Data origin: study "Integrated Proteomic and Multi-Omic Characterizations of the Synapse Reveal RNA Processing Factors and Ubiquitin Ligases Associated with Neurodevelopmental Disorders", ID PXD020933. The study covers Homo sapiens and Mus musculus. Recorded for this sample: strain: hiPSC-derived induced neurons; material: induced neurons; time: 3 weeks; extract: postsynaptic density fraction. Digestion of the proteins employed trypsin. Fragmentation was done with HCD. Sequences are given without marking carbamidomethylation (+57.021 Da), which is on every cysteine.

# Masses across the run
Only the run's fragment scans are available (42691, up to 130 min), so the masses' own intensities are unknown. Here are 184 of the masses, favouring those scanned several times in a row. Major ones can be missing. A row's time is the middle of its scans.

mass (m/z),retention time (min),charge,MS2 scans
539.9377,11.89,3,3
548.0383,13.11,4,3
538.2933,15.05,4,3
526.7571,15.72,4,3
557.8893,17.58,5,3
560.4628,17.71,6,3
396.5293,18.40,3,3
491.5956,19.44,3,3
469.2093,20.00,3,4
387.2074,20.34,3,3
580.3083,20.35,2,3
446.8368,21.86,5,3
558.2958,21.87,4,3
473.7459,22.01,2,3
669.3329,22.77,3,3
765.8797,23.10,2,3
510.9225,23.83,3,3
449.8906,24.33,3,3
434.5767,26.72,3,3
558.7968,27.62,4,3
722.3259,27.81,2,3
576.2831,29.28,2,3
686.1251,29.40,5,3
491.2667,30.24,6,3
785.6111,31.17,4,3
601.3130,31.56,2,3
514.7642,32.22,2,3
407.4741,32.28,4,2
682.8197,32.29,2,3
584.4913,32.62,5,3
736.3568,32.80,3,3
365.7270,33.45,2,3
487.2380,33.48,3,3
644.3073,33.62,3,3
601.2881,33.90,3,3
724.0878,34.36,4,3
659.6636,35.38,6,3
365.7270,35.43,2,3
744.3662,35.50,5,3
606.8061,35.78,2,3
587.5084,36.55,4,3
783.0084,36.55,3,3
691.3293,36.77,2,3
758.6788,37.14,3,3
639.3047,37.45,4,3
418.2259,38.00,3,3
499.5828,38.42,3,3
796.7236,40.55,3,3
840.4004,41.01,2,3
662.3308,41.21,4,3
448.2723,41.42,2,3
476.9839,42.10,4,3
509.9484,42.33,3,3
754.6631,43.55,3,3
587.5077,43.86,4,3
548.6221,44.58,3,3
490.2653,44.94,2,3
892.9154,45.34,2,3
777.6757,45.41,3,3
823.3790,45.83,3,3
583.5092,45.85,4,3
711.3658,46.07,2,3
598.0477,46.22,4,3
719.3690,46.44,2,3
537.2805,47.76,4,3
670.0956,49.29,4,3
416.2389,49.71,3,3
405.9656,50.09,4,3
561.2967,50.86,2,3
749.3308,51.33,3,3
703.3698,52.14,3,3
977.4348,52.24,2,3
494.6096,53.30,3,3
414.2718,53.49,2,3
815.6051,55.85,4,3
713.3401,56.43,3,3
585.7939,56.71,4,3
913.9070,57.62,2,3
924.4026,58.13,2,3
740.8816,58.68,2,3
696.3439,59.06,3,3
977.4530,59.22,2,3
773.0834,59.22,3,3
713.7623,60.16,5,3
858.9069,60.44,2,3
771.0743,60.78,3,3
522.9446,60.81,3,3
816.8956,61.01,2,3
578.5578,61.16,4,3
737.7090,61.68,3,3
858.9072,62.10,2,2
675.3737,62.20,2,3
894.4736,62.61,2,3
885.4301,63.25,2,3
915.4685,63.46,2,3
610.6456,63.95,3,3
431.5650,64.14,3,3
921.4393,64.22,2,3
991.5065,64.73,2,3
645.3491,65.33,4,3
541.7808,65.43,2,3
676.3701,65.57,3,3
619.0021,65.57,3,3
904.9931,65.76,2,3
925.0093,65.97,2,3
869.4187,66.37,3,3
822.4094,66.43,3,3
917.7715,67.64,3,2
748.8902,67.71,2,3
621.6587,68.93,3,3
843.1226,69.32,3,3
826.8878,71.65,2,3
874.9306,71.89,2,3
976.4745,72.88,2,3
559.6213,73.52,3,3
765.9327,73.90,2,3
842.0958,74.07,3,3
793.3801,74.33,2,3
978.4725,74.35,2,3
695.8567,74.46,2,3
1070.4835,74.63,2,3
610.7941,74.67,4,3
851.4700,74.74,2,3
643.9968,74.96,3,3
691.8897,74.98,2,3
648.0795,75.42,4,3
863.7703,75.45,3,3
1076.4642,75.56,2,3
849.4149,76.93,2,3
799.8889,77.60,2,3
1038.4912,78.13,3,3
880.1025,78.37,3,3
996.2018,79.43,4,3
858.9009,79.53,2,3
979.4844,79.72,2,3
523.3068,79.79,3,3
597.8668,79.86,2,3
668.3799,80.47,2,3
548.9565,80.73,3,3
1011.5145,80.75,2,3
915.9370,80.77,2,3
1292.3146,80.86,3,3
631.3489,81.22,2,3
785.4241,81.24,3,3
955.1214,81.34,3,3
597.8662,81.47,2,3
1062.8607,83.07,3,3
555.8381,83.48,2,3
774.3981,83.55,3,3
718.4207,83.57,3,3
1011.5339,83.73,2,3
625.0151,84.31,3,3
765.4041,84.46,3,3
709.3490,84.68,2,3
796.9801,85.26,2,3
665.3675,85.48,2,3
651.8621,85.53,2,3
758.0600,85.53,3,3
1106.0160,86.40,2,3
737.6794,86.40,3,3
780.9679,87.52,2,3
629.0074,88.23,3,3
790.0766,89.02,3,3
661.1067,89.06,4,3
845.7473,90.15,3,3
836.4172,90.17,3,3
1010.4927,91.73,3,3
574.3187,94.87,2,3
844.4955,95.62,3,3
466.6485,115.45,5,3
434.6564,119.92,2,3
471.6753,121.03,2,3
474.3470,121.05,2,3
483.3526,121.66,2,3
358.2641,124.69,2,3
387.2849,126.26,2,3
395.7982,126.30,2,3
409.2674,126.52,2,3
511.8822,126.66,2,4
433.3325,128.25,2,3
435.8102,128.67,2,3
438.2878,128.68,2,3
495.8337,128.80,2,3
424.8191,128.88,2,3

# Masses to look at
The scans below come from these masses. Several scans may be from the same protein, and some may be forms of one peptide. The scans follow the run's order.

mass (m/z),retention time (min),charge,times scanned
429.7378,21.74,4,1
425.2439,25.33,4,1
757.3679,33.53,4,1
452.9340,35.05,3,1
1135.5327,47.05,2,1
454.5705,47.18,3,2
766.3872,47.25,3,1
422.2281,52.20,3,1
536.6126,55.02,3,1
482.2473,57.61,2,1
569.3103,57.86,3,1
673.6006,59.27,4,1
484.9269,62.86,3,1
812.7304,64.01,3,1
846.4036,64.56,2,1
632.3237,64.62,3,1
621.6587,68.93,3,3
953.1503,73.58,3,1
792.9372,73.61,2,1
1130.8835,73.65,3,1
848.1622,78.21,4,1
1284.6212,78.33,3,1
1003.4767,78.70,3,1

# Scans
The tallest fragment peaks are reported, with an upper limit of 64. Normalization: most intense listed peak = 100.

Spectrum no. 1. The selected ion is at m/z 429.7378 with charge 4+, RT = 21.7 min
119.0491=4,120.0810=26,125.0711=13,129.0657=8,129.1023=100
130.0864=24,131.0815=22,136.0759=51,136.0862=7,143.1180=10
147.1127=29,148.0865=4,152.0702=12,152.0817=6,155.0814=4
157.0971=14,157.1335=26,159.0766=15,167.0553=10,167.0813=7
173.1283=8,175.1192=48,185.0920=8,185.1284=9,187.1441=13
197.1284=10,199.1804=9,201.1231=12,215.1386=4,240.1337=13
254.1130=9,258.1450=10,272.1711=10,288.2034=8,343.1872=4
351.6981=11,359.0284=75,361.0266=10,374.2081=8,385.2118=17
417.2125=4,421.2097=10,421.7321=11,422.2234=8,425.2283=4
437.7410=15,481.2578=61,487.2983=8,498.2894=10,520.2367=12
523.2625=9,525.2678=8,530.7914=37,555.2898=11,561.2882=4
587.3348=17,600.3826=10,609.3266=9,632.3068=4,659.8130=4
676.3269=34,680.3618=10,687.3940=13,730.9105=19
Proposed peptides:
* GTPSSLLVSTAPHHRR [99%]
Matched peaks:
mz,ion
175.12,y1
351.70,y5(2+)
437.74,y7(2+)
481.26,y8(2+)
530.79,y9(2+)
587.33,y10(2+)
687.39,y12(2+)
730.91,y13(2+)
159.08,b2
343.19,y5-NH3(2+)
525.27,b6-H2O
131.08,a2
498.29,int. PSSLL

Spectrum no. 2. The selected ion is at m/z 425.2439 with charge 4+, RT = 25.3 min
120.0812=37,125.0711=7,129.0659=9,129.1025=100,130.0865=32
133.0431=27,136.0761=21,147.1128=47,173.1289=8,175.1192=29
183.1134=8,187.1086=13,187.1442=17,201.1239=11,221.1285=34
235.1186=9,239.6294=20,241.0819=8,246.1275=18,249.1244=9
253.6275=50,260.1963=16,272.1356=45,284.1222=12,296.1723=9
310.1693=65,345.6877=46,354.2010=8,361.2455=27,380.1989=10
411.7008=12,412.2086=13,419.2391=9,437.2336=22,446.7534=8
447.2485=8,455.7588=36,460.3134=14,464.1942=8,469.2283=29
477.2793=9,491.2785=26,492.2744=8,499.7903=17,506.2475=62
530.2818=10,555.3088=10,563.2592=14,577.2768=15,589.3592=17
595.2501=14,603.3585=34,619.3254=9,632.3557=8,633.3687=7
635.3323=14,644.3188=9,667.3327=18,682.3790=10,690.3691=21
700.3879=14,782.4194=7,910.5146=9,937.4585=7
Proposed peptides: no peptide assigned

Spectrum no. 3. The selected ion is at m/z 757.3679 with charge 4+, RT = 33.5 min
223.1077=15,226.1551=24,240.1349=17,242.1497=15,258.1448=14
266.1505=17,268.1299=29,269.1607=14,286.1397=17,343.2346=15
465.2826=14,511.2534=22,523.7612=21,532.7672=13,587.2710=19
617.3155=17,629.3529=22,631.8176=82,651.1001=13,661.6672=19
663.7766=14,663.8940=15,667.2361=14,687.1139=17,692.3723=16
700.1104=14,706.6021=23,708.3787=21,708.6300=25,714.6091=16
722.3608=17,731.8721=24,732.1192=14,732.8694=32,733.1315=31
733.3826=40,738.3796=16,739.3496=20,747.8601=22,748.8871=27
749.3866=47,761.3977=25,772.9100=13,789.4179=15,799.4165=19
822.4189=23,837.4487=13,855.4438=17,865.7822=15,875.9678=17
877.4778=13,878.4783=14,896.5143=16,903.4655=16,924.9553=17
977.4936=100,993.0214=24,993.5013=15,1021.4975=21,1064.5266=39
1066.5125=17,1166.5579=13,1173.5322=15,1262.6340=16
Proposed peptides: unknown

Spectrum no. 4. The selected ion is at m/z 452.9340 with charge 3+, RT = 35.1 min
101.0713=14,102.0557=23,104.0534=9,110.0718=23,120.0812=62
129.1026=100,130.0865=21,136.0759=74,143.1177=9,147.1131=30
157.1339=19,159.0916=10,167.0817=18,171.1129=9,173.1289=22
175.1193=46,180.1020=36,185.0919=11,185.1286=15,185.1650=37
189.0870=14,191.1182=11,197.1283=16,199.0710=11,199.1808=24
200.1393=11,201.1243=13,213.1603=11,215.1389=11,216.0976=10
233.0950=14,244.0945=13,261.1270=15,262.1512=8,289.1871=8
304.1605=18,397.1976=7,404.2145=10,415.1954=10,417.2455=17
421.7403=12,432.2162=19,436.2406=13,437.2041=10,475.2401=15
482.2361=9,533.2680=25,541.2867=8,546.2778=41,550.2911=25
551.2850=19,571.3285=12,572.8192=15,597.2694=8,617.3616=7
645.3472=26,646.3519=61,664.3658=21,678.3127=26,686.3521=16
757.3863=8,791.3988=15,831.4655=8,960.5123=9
Proposed peptides:
* LVALETGIQKER [90%]
Matched peaks:
mz,ion
175.12,y1
304.16,y2
831.47,y7
960.51,y8
572.82,y10(2+)
213.16,b2
185.17,a2
101.07,Q immonium
102.06,E immonium

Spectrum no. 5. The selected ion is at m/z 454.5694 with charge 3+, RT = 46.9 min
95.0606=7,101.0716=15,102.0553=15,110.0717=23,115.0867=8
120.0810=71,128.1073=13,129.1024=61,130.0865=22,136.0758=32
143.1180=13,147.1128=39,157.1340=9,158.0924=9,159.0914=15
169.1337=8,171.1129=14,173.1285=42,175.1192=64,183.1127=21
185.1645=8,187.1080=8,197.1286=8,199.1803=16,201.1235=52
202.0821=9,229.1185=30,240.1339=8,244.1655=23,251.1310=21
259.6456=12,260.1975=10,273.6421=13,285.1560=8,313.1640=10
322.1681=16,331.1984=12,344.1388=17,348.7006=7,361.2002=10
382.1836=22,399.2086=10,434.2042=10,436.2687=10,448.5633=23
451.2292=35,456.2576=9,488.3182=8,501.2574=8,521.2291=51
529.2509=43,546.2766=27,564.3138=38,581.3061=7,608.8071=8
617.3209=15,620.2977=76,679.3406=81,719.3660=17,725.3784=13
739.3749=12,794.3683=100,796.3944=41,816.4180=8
Proposed peptides:
* QNRFPVVCWR [99%]
Matched peaks:
mz,ion
175.12,y1
361.20,y2
521.23,y3
620.30,y4
719.37,y5
816.42,y6
617.32,y9(2+)
399.21,b3
546.28,b4
273.64,b4(2+)
322.17,b5(2+)
501.26,b8(2+)
158.09,y1-NH3
608.81,y9-NH3(2+)
382.18,b3-NH3
529.25,b4-NH3
313.16,b5-H2O(2+)
725.38,b6-NH3
101.07,a1
448.56,precursor-H2O(3+)
120.08,F immonium
159.09,W immonium
Looks chimeric with: LGNFFSPK/2 at m/z 455.25, with y1 147.11, b2 171.11, y2 244.17, b3 285.16, y3 331.20, y6 739.37, y7 796.39

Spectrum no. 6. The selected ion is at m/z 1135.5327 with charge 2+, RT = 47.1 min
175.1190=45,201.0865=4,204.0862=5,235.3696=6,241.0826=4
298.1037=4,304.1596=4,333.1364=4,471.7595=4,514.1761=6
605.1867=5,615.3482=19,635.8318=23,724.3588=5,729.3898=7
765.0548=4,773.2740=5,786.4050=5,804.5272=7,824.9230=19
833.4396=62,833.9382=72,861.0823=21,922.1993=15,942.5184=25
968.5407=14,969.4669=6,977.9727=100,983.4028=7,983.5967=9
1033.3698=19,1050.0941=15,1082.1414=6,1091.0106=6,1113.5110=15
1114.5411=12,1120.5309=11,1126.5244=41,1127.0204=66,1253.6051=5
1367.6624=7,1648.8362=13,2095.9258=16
Proposed peptides:
* [+42.0106]-ASDCEPALNQAEGRNPTLER [99%]
Matched peaks:
mz,ion
175.12,y1
304.16,y2
615.35,y5
729.39,y6
942.52,y8
635.83,y11(2+)
833.44,y15(2+)
977.97,y17(2+)
201.09,b2
605.19,b5
773.27,b7
2095.93,b19
1253.61,y11-NH3
1367.66,y12-NH3
1648.84,y15-NH3
824.92,y15-NH3(2+)
969.47,y17-NH3(2+)
298.10,b3-H2O
1126.52,precursor-H2O(2+)
1127.02,precursor-NH3(2+)
833.94,y15(2+)+i

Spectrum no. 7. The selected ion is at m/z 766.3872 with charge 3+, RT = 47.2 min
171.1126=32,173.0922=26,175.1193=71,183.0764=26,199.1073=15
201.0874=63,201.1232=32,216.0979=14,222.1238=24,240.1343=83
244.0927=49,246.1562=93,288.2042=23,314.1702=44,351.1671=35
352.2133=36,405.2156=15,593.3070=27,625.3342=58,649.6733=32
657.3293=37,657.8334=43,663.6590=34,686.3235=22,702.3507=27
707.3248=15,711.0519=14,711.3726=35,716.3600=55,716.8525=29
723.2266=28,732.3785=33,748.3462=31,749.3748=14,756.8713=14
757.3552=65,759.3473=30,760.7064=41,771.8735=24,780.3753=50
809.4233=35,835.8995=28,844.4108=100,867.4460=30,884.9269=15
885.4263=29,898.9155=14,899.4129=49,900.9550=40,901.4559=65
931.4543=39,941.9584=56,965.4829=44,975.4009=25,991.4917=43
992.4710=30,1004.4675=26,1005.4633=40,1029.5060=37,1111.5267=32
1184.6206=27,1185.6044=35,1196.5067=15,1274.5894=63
Proposed peptides:
* [-17.0265]-QKEQLQQCQAEEEAGLLRR [90%]
Matched peaks:
mz,ion
175.12,y1
716.36,y12(2+)
780.38,y13(2+)
844.41,y14(2+)
900.96,y15(2+)
1029.51,y17(2+)
240.13,b2
771.87,y13-NH3(2+)
835.90,y14-NH3(2+)
222.12,b2-H2O
351.17,b3-H2O
760.71,precursor-NH3(3+)
901.46,y15(2+)+i

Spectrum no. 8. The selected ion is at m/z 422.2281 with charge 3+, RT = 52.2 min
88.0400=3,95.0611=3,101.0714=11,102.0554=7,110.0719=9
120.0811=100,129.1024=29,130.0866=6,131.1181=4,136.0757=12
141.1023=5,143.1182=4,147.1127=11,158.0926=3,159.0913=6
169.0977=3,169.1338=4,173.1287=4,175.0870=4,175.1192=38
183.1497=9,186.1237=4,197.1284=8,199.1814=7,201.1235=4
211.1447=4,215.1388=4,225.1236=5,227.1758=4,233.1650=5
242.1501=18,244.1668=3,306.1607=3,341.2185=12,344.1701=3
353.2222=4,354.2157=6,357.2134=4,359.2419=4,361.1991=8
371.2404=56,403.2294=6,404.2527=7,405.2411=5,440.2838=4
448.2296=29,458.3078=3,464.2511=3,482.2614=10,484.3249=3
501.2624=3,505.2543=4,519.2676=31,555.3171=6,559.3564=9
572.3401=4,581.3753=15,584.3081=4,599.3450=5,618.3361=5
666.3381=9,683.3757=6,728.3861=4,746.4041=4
Proposed peptides:
* ELKEVFASWR [99%]
Matched peaks:
mz,ion
175.12,y1
361.20,y2
448.23,y3
519.27,y4
666.34,y5
599.35,b5
746.40,b6
158.09,y1-NH3
344.17,y2-NH3
501.26,y4-H2O
225.12,b2-H2O
353.22,b3-H2O
482.26,b4-H2O
102.06,a1
215.14,a2
357.21,int. KEV
120.08,F immonium
159.09,W immonium
Looks chimeric with: LQVVDQPLPVR/3 at m/z 421.92, with b2 242.15, b3 341.22, y3 371.24, b4 440.28, y4 484.32, b5 555.32, y5 581.38, b6 683.38

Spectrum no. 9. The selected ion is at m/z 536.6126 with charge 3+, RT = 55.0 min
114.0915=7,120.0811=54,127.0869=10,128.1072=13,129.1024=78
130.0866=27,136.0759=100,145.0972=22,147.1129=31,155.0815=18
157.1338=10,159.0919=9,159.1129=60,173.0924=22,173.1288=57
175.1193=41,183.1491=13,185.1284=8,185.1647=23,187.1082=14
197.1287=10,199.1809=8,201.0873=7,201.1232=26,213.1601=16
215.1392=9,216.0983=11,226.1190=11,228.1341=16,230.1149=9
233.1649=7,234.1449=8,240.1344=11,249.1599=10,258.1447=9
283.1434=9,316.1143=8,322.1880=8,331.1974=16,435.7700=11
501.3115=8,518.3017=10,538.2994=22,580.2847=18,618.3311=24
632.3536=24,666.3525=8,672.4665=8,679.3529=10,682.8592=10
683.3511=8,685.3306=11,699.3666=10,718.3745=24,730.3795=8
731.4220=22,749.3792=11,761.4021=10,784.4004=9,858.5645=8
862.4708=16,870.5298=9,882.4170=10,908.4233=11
Proposed peptides:
* ATAEDFNKVMQVVR [99%]
Matched peaks:
mz,ion
175.12,y1
501.31,y4
632.35,y5
731.42,y6
618.33,y10(2+)
682.86,y11(2+)
718.37,y12(2+)
173.09,b2
155.08,b2-H2O
226.12,b3-H2O
145.10,a2
316.11,int. AED
120.08,F immonium

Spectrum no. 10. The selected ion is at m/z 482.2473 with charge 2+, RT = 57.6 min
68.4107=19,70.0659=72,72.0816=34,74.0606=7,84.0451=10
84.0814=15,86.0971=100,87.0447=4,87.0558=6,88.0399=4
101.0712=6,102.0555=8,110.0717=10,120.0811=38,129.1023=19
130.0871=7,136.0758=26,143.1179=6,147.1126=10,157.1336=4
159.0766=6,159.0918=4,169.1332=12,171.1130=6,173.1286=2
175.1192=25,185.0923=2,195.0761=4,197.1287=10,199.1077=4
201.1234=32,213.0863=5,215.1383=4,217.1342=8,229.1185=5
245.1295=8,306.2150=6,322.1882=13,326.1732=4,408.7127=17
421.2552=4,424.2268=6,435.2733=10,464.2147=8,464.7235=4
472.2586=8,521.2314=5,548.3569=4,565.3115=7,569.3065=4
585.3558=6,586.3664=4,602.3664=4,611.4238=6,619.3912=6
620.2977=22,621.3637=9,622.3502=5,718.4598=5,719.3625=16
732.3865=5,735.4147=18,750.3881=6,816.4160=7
Against scan 5, the neutral mass is about 398.21 Da lighter. The peaks in common include that scan's y1, y3, y4, y5 and y6.
Proposed peptides:
* FPVVCWR [98%]
Matched peaks:
mz,ion
175.12,y1
521.23,y3
620.30,y4
719.36,y5
816.42,y6
408.71,y6(2+)
245.13,b2
217.13,a2
70.07,P immonium
72.08,V immonium
120.08,F immonium
159.09,W immonium

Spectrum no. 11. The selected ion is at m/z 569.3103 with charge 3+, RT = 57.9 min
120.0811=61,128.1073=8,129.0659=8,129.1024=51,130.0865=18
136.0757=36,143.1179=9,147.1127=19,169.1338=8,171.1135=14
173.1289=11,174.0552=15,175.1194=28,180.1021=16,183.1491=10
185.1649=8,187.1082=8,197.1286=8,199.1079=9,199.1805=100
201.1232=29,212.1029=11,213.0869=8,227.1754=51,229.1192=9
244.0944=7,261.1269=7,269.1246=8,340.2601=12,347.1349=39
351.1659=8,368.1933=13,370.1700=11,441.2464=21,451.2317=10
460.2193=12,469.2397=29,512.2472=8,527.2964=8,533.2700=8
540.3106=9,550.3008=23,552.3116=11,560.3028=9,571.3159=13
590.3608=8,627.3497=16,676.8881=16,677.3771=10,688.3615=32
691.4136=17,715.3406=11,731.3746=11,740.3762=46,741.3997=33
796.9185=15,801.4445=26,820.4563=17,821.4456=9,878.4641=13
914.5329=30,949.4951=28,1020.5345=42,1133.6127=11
Proposed peptides:
* ILGAW[+31.9898]LAEETSSLRK [85%]
* none of these [15%]
Matched peaks:
mz,ion
147.11,y1
590.36,y5
691.41,y6
820.46,y7
949.50,y8
1020.53,y9
1133.61,y10
740.38,y13(2+)
796.92,y14(2+)
227.18,b2
129.10,y1-H2O
130.09,y1-NH3
731.37,y13-H2O(2+)
199.18,a2
347.13,int. GAW[+31.9898]
460.22,int. LGAW[+31.9898]

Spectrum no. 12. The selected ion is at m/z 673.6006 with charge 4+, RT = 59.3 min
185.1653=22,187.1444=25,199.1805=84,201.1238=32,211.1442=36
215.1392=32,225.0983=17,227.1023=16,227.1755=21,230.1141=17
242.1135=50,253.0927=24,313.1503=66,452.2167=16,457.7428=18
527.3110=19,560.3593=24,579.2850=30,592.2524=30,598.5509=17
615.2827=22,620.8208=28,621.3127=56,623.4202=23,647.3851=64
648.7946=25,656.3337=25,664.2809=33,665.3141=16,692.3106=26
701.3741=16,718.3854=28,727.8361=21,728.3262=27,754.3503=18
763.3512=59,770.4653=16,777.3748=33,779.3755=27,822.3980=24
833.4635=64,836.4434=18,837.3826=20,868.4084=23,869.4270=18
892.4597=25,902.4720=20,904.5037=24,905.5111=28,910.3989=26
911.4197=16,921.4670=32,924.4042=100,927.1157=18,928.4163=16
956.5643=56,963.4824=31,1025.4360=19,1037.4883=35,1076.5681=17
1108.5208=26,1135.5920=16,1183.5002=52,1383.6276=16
Proposed peptides:
* KKGPLVFGEPIAASLGTDGTHYW[+31.9898]SK [85%]
* none of these [15%]
Matched peaks:
mz,ion
452.22,y3
615.28,y4
910.40,y7
1025.44,y8
1183.50,y10
592.25,y10(2+)
648.79,y11(2+)
1383.63,y12
692.31,y12(2+)
727.84,y13(2+)
763.35,y14(2+)
868.41,y16(2+)
579.29,y16(3+)
623.42,b6
956.56,b9
527.31,b10(2+)
754.35,y14-H2O(2+)
230.11,int. AAS

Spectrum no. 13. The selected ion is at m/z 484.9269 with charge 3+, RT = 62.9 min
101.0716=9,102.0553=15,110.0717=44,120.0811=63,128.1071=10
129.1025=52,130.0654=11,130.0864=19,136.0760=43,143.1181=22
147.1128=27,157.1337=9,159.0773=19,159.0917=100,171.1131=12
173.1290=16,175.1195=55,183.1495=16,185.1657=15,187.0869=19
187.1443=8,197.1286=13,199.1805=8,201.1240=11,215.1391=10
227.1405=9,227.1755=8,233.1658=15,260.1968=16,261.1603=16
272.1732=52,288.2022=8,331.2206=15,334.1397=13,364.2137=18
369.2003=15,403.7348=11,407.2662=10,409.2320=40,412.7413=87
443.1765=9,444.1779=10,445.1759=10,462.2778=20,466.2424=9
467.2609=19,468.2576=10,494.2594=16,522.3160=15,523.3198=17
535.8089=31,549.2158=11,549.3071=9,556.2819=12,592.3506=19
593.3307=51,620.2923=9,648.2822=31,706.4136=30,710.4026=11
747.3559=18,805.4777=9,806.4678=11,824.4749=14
Proposed peptides:
* KMCEVVLGEFLK [99%]
Matched peaks:
mz,ion
147.11,y1
260.20,y2
407.27,y3
593.33,y5
706.41,y6
805.48,y7
549.22,b4
648.28,b5
747.36,b6
129.10,y1-H2O
130.09,y1-NH3
620.29,a5
334.14,int. GEF
102.06,E immonium
120.08,F immonium

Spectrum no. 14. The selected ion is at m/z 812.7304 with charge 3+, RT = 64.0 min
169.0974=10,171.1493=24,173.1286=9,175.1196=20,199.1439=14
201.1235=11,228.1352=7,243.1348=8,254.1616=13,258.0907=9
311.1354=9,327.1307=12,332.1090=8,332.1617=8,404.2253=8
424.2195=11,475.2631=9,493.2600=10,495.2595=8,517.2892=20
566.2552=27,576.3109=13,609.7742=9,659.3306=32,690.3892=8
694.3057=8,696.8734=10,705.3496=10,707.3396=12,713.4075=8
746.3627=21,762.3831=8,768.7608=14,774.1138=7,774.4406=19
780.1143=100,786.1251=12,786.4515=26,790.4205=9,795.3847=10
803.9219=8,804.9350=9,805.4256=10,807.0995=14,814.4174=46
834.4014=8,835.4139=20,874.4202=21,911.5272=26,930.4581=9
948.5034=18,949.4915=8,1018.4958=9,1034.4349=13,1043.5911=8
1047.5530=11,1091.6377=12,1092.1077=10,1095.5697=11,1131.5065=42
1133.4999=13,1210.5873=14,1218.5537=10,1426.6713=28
Proposed peptides:
* LSPAYSLGSLTGASPCQSPCVQR [90%]
Matched peaks:
mz,ion
175.12,y1
659.33,y5
746.36,y6
874.42,y7
1131.51,y9
566.26,y9(2+)
609.77,y10(2+)
201.12,b2
173.13,a2
332.16,int. PAY
Looks chimeric with: VVSEDFLQDVSASTK/2 at m/z 812.91, with b2 199.14, y5 493.26, y8 835.41, y9 948.50, y10 1095.57, y13 1426.67

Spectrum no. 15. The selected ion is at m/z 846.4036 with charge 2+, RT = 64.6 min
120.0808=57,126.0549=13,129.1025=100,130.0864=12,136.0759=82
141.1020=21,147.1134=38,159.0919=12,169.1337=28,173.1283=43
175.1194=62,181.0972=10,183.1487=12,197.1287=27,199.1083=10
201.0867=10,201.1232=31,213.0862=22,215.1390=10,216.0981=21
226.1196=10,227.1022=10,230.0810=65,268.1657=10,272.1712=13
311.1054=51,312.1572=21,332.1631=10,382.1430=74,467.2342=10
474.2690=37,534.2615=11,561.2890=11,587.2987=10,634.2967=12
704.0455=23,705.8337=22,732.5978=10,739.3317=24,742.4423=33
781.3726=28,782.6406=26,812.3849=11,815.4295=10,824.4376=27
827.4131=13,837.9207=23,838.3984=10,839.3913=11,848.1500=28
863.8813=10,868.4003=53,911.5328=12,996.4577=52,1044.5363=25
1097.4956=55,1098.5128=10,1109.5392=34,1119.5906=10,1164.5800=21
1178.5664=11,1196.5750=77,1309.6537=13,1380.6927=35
Proposed peptides:
* YM[+15.9949]ALSLQSFCPTTR at M+1 [99%]
Matched peaks:
mz,ion
175.12,y1
474.27,y4
634.30,y5
781.37,y6
868.40,y7
996.46,y8
1109.54,y9
1196.58,y10
1309.65,y11
1380.69,y12
311.11,b2
382.14,b3
1178.57,y10-H2O
173.13,int. LS-CO
181.10,int. PT-H2O
199.11,int. PT
201.12,int. LS
216.10,int. QS
332.16,int. M[+15.9949]AL
120.08,F immonium
136.08,Y immonium

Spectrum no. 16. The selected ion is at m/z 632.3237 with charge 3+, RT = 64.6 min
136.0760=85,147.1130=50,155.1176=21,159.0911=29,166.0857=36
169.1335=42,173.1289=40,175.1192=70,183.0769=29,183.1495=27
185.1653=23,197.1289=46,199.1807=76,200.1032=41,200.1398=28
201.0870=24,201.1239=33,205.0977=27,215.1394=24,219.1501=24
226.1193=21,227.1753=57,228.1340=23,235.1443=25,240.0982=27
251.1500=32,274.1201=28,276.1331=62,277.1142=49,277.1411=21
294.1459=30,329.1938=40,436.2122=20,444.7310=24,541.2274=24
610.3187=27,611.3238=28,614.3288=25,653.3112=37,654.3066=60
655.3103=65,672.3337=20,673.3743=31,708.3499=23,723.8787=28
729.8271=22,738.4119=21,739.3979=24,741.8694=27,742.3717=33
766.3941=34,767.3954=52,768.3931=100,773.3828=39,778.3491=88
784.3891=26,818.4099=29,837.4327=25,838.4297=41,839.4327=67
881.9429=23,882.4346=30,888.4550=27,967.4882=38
Proposed peptides:
* LLLPGW[+31.9898]CHLTVEDGPR [35%]
* none of these [65%]
Matched peaks:
mz,ion
175.12,y1
329.19,y3
672.33,y6
773.38,y7
729.83,y12(2+)
778.35,y13(2+)
227.18,b2
655.31,y6-NH3
882.43,y15-H2O(2+)
199.18,a2
159.09,W immonium

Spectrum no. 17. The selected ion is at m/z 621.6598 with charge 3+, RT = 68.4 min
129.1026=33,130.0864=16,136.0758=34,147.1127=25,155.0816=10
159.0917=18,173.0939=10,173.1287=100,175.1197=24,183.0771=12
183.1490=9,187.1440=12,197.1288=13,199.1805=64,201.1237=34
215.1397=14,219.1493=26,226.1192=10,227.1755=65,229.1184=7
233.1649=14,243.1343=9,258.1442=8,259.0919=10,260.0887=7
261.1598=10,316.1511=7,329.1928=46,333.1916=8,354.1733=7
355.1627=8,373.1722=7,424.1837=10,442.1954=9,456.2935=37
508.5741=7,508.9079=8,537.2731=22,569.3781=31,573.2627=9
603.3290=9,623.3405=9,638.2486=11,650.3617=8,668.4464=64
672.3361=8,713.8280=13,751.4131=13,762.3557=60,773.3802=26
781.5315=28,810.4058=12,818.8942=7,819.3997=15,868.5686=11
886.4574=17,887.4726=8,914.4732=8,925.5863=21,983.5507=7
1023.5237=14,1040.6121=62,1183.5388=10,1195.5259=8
Proposed peptides:
* LLLPGWCHLTVEDGPR [99%]
Matched peaks:
mz,ion
175.12,y1
329.19,y3
573.26,y5
672.34,y6
773.38,y7
886.46,y8
1023.52,y9
1183.54,y10
713.83,y12(2+)
762.36,y13(2+)
508.57,y13(3+)
818.89,y14(2+)
227.18,b2
199.18,a2
638.25,int. PGWCH
159.09,W immonium
508.91,y13(3+)+i

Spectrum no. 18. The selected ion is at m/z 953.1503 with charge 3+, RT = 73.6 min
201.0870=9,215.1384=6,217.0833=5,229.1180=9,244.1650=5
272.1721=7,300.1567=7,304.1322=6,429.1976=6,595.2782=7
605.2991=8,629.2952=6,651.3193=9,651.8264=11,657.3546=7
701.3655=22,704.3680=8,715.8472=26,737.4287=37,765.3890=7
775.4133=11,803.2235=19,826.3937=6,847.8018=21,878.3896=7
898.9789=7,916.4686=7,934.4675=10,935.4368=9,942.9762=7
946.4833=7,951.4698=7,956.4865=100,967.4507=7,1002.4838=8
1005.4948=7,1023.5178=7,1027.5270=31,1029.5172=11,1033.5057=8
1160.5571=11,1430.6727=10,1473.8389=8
Proposed peptides:
* VDTECKGVIDLAEVEAVAPGTPTMGAPK at M+2 [90%]
Matched peaks:
mz,ion
244.17,y2
701.37,y7
956.49,y10
1027.53,y11
1002.48,b9
651.32,b12(2+)
1430.67,b13
715.85,b13(2+)
765.39,b14(2+)
704.37,y15-H2O(2+)
946.48,precursor-H2O(3+)
201.09,int. AE
217.08,int. DT
229.12,int. ID
300.16,int. DLA
429.20,int. DLAE
651.83,b12(2+)+i

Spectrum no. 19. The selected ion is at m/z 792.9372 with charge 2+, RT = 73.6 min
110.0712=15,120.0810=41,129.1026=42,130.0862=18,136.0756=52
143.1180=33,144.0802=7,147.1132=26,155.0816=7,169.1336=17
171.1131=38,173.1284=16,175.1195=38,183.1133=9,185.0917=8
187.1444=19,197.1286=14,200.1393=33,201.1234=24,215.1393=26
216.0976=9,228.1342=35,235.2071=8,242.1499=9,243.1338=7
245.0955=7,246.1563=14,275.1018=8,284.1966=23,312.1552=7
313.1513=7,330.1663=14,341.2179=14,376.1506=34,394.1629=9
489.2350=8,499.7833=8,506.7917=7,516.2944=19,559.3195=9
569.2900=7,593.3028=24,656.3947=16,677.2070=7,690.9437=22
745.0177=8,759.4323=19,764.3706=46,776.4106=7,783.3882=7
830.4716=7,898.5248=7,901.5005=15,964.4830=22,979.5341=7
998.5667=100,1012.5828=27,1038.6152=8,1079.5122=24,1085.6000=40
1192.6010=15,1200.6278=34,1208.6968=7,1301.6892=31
Proposed peptides:
* GLLTDSPAATVLAEAR [99%]
Matched peaks:
mz,ion
175.12,y1
246.16,y2
559.32,y5
759.43,y7
830.47,y8
901.50,y9
998.57,y10
499.78,y10(2+)
1085.60,y11
1200.63,y12
1301.69,y13
171.11,b2
284.20,b3
569.29,b6-H2O
143.12,a2
312.16,int. LTD-H2O
330.17,int. LTD

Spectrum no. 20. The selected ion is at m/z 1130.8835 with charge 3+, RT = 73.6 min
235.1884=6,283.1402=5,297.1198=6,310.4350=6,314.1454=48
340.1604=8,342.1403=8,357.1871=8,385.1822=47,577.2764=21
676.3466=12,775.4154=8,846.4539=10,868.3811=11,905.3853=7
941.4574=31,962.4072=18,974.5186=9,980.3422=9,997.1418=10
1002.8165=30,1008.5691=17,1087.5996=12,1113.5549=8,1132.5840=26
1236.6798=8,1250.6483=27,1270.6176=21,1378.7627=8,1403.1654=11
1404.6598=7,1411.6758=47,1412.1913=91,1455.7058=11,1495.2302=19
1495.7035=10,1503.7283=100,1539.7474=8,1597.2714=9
Proposed peptides:
* AQNAPSPGQSQADSSSLEQEKYLQAVVSSMPR [90%]
Matched peaks:
mz,ion
577.28,y5
676.35,y6
775.42,y7
846.45,y8
974.52,y9
1087.60,y10
1250.65,y11
1378.76,y12
1270.62,y23(2+)
1411.68,y26(2+)
1503.73,y28(2+)
314.15,b3
385.18,b4
1403.17,y26-NH3(2+)
1495.23,y28-NH3(2+)
297.12,b3-NH3
357.19,a4
283.14,int. NAP

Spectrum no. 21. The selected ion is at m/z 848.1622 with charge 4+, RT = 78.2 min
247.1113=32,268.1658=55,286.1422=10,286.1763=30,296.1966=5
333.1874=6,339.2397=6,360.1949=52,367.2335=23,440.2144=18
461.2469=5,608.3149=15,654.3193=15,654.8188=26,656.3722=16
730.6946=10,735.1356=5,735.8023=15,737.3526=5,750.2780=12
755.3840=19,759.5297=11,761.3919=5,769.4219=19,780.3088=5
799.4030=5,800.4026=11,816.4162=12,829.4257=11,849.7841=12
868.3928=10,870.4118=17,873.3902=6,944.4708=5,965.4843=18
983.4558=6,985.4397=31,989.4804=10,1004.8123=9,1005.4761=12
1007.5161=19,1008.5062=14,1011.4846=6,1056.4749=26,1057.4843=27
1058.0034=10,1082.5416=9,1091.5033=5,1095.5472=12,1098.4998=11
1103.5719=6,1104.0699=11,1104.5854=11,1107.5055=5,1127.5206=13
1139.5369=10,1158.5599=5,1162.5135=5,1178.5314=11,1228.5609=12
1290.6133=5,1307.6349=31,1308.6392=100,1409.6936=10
Proposed peptides:
* M[+15.9949]VIPGGIDVNTYLQKPSQGM[+15.9949]TAADDFFQGTR [90%]
Matched peaks:
mz,ion
333.19,y3
461.25,y4
608.31,y5
755.38,y6
870.41,y7
985.44,y8
1056.47,y9
1127.52,y10
1228.56,y11
247.11,b2
360.19,b3
799.40,b8
296.20,b3-CH4SO
1095.55,b11-H2O
268.17,int. IPG
286.14,int. GID
367.23,int. VIPG
440.21,int. PGGID
1057.48,y9+i

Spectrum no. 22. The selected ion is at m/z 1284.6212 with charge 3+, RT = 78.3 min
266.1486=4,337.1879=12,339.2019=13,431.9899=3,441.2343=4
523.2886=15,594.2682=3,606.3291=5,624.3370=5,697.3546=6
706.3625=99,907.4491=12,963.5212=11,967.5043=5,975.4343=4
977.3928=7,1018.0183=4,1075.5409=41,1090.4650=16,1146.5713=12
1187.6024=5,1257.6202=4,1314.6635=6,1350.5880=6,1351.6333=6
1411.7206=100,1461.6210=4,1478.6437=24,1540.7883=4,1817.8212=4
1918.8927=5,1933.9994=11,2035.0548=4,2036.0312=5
Proposed peptides:
* LPGSDNLYDDPYQPEITPSPLQPPAAPAPTSTTSSAR [90%]
Matched peaks:
mz,ion
907.45,y9
1075.54,y11
1146.57,y12
1314.66,y14
1411.72,y15
706.36,y15(2+)
1934.00,y20
967.50,y20(2+)
2035.05,y21
1018.02,y21(2+)
1187.60,y24(2+)
697.35,b7
975.43,b9
1090.47,b10
1350.59,b12
1478.64,b13
1817.82,b16
1918.89,b17
337.19,b4-H2O
1461.62,b13-NH3
266.15,int. PPA
339.20,int. PLQ
441.23,int. PEIT
523.29,int. PSPLQ

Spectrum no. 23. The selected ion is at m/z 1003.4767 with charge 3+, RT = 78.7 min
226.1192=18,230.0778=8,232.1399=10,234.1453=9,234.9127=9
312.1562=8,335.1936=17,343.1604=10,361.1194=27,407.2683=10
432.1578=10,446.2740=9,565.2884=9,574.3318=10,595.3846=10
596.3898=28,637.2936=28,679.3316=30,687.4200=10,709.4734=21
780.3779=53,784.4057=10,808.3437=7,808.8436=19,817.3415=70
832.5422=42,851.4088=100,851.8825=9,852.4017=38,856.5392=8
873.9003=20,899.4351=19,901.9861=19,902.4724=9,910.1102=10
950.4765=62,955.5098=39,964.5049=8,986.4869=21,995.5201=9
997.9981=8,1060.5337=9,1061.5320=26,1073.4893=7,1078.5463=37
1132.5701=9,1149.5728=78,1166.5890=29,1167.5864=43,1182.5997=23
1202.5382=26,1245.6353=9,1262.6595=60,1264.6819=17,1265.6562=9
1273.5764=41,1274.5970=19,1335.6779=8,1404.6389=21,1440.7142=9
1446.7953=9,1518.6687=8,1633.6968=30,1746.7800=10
Proposed peptides:
* ILGRNDDDSSEAMNDILAQVATNTETSK [99%]
Matched peaks:
mz,ion
234.15,y2
335.19,y3
565.29,y5
679.33,y6
780.38,y7
851.41,y8
950.48,y9
1078.55,y10
1149.57,y11
1262.66,y12
784.41,b7
899.44,b8
1073.49,b10
1202.54,b11
1273.58,b12
637.29,b12(2+)
1404.64,b13
1518.67,b14
1633.70,b15
817.34,b15(2+)
1746.78,b16
873.90,b16(2+)
1060.53,y10-H2O
1061.53,y10-NH3
1132.57,y11-NH3
1245.64,y12-NH3
808.34,b15-H2O(2+)
808.84,b15-NH3(2+)
230.08,int. ND
361.12,int. MND
432.16,int. AMND

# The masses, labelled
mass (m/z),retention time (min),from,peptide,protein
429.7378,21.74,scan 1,GTPSSLLVSTAPHHRR,SBF1
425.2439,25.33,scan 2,unassigned,-
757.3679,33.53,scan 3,unassigned,-
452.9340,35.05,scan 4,LVALETGIQKER,PHLDB1
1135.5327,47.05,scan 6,[+42.0106]-ASDCEPALNQAEGRNPTLER,NCDN
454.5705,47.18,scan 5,QNRFPVVCWR,SBF1
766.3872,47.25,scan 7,[-17.0265]-QKEQLQQCQAEEEAGLLRR,TAOK2
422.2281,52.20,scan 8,ELKEVFASWR,DAB2IP (or a close relative)
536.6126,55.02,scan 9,ATAEDFNKVMQVVR,ELMO2
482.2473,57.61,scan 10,FPVVCWR,SBF1
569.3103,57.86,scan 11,ILGAW[+31.9898]LAEETSSLRK,NCDN
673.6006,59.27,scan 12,KKGPLVFGEPIAASLGTDGTHYW[+31.9898]SK,CRMP1
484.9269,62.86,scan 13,KMCEVVLGEFLK,VAC14
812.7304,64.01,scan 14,LSPAYSLGSLTGASPCQSPCVQR,PHLDB1
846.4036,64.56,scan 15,YM[+15.9949]ALSLQSFCPTTR at M+1,AMPD2
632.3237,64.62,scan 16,LLLPGW[+31.9898]CHLTVEDGPR (only a guess),"NCDN, if the peptide is right"
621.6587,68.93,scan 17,LLLPGWCHLTVEDGPR,NCDN
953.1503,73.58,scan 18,VDTECKGVIDLAEVEAVAPGTPTMGAPK at M+2,SBF1
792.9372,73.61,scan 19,GLLTDSPAATVLAEAR,PHLDB1
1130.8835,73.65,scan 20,AQNAPSPGQSQADSSSLEQEKYLQAVVSSMPR,SBF1
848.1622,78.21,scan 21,M[+15.9949]VIPGGIDVNTYLQKPSQGM[+15.9949]TAADDFFQGTR,CRMP1
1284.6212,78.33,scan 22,LPGSDNLYDDPYQPEITPSPLQPPAAPAPTSTTSSAR,TAOK2
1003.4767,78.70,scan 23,ILGRNDDDSSEAMNDILAQVATNTETSK,AP1G1

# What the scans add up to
- Scans 1, 5, 10, 18 and 20: 5 peptides of Myotubularin-related protein 5 (SBF1, O95248). These scans cover residues 1190-1199, 1224-1255, 1693-1708 and 1800-1827 of its 1868 residues.
- Scans 4, 14 and 19: 3 peptides of Pleckstrin homology-like domain family B member 1 (PHLDB1, Q86UU1). These scans cover residues 329-344, 538-560 and 780-791 of its 1377 residues.
- Scans 6, 11 and 17: 3 peptides of Neurochondrin (NCDN, Q9UBB6). These scans cover residues 19-38, 398-412 and 463-478 of its 729 residues. Scan 16 may belong here too.
- Scans 7 and 22: 2 peptides of Serine/threonine-protein kinase TAO2 (TAOK2, Q9UL54). These scans cover residues 419-455 and 616-634 of its 1235 residues.
- Scans 12 and 21: 2 peptides of Dihydropyrimidinase-related protein 1 (CRMP1, Q14194). These scans cover residues 64-94 and 269-293 of its 572 residues.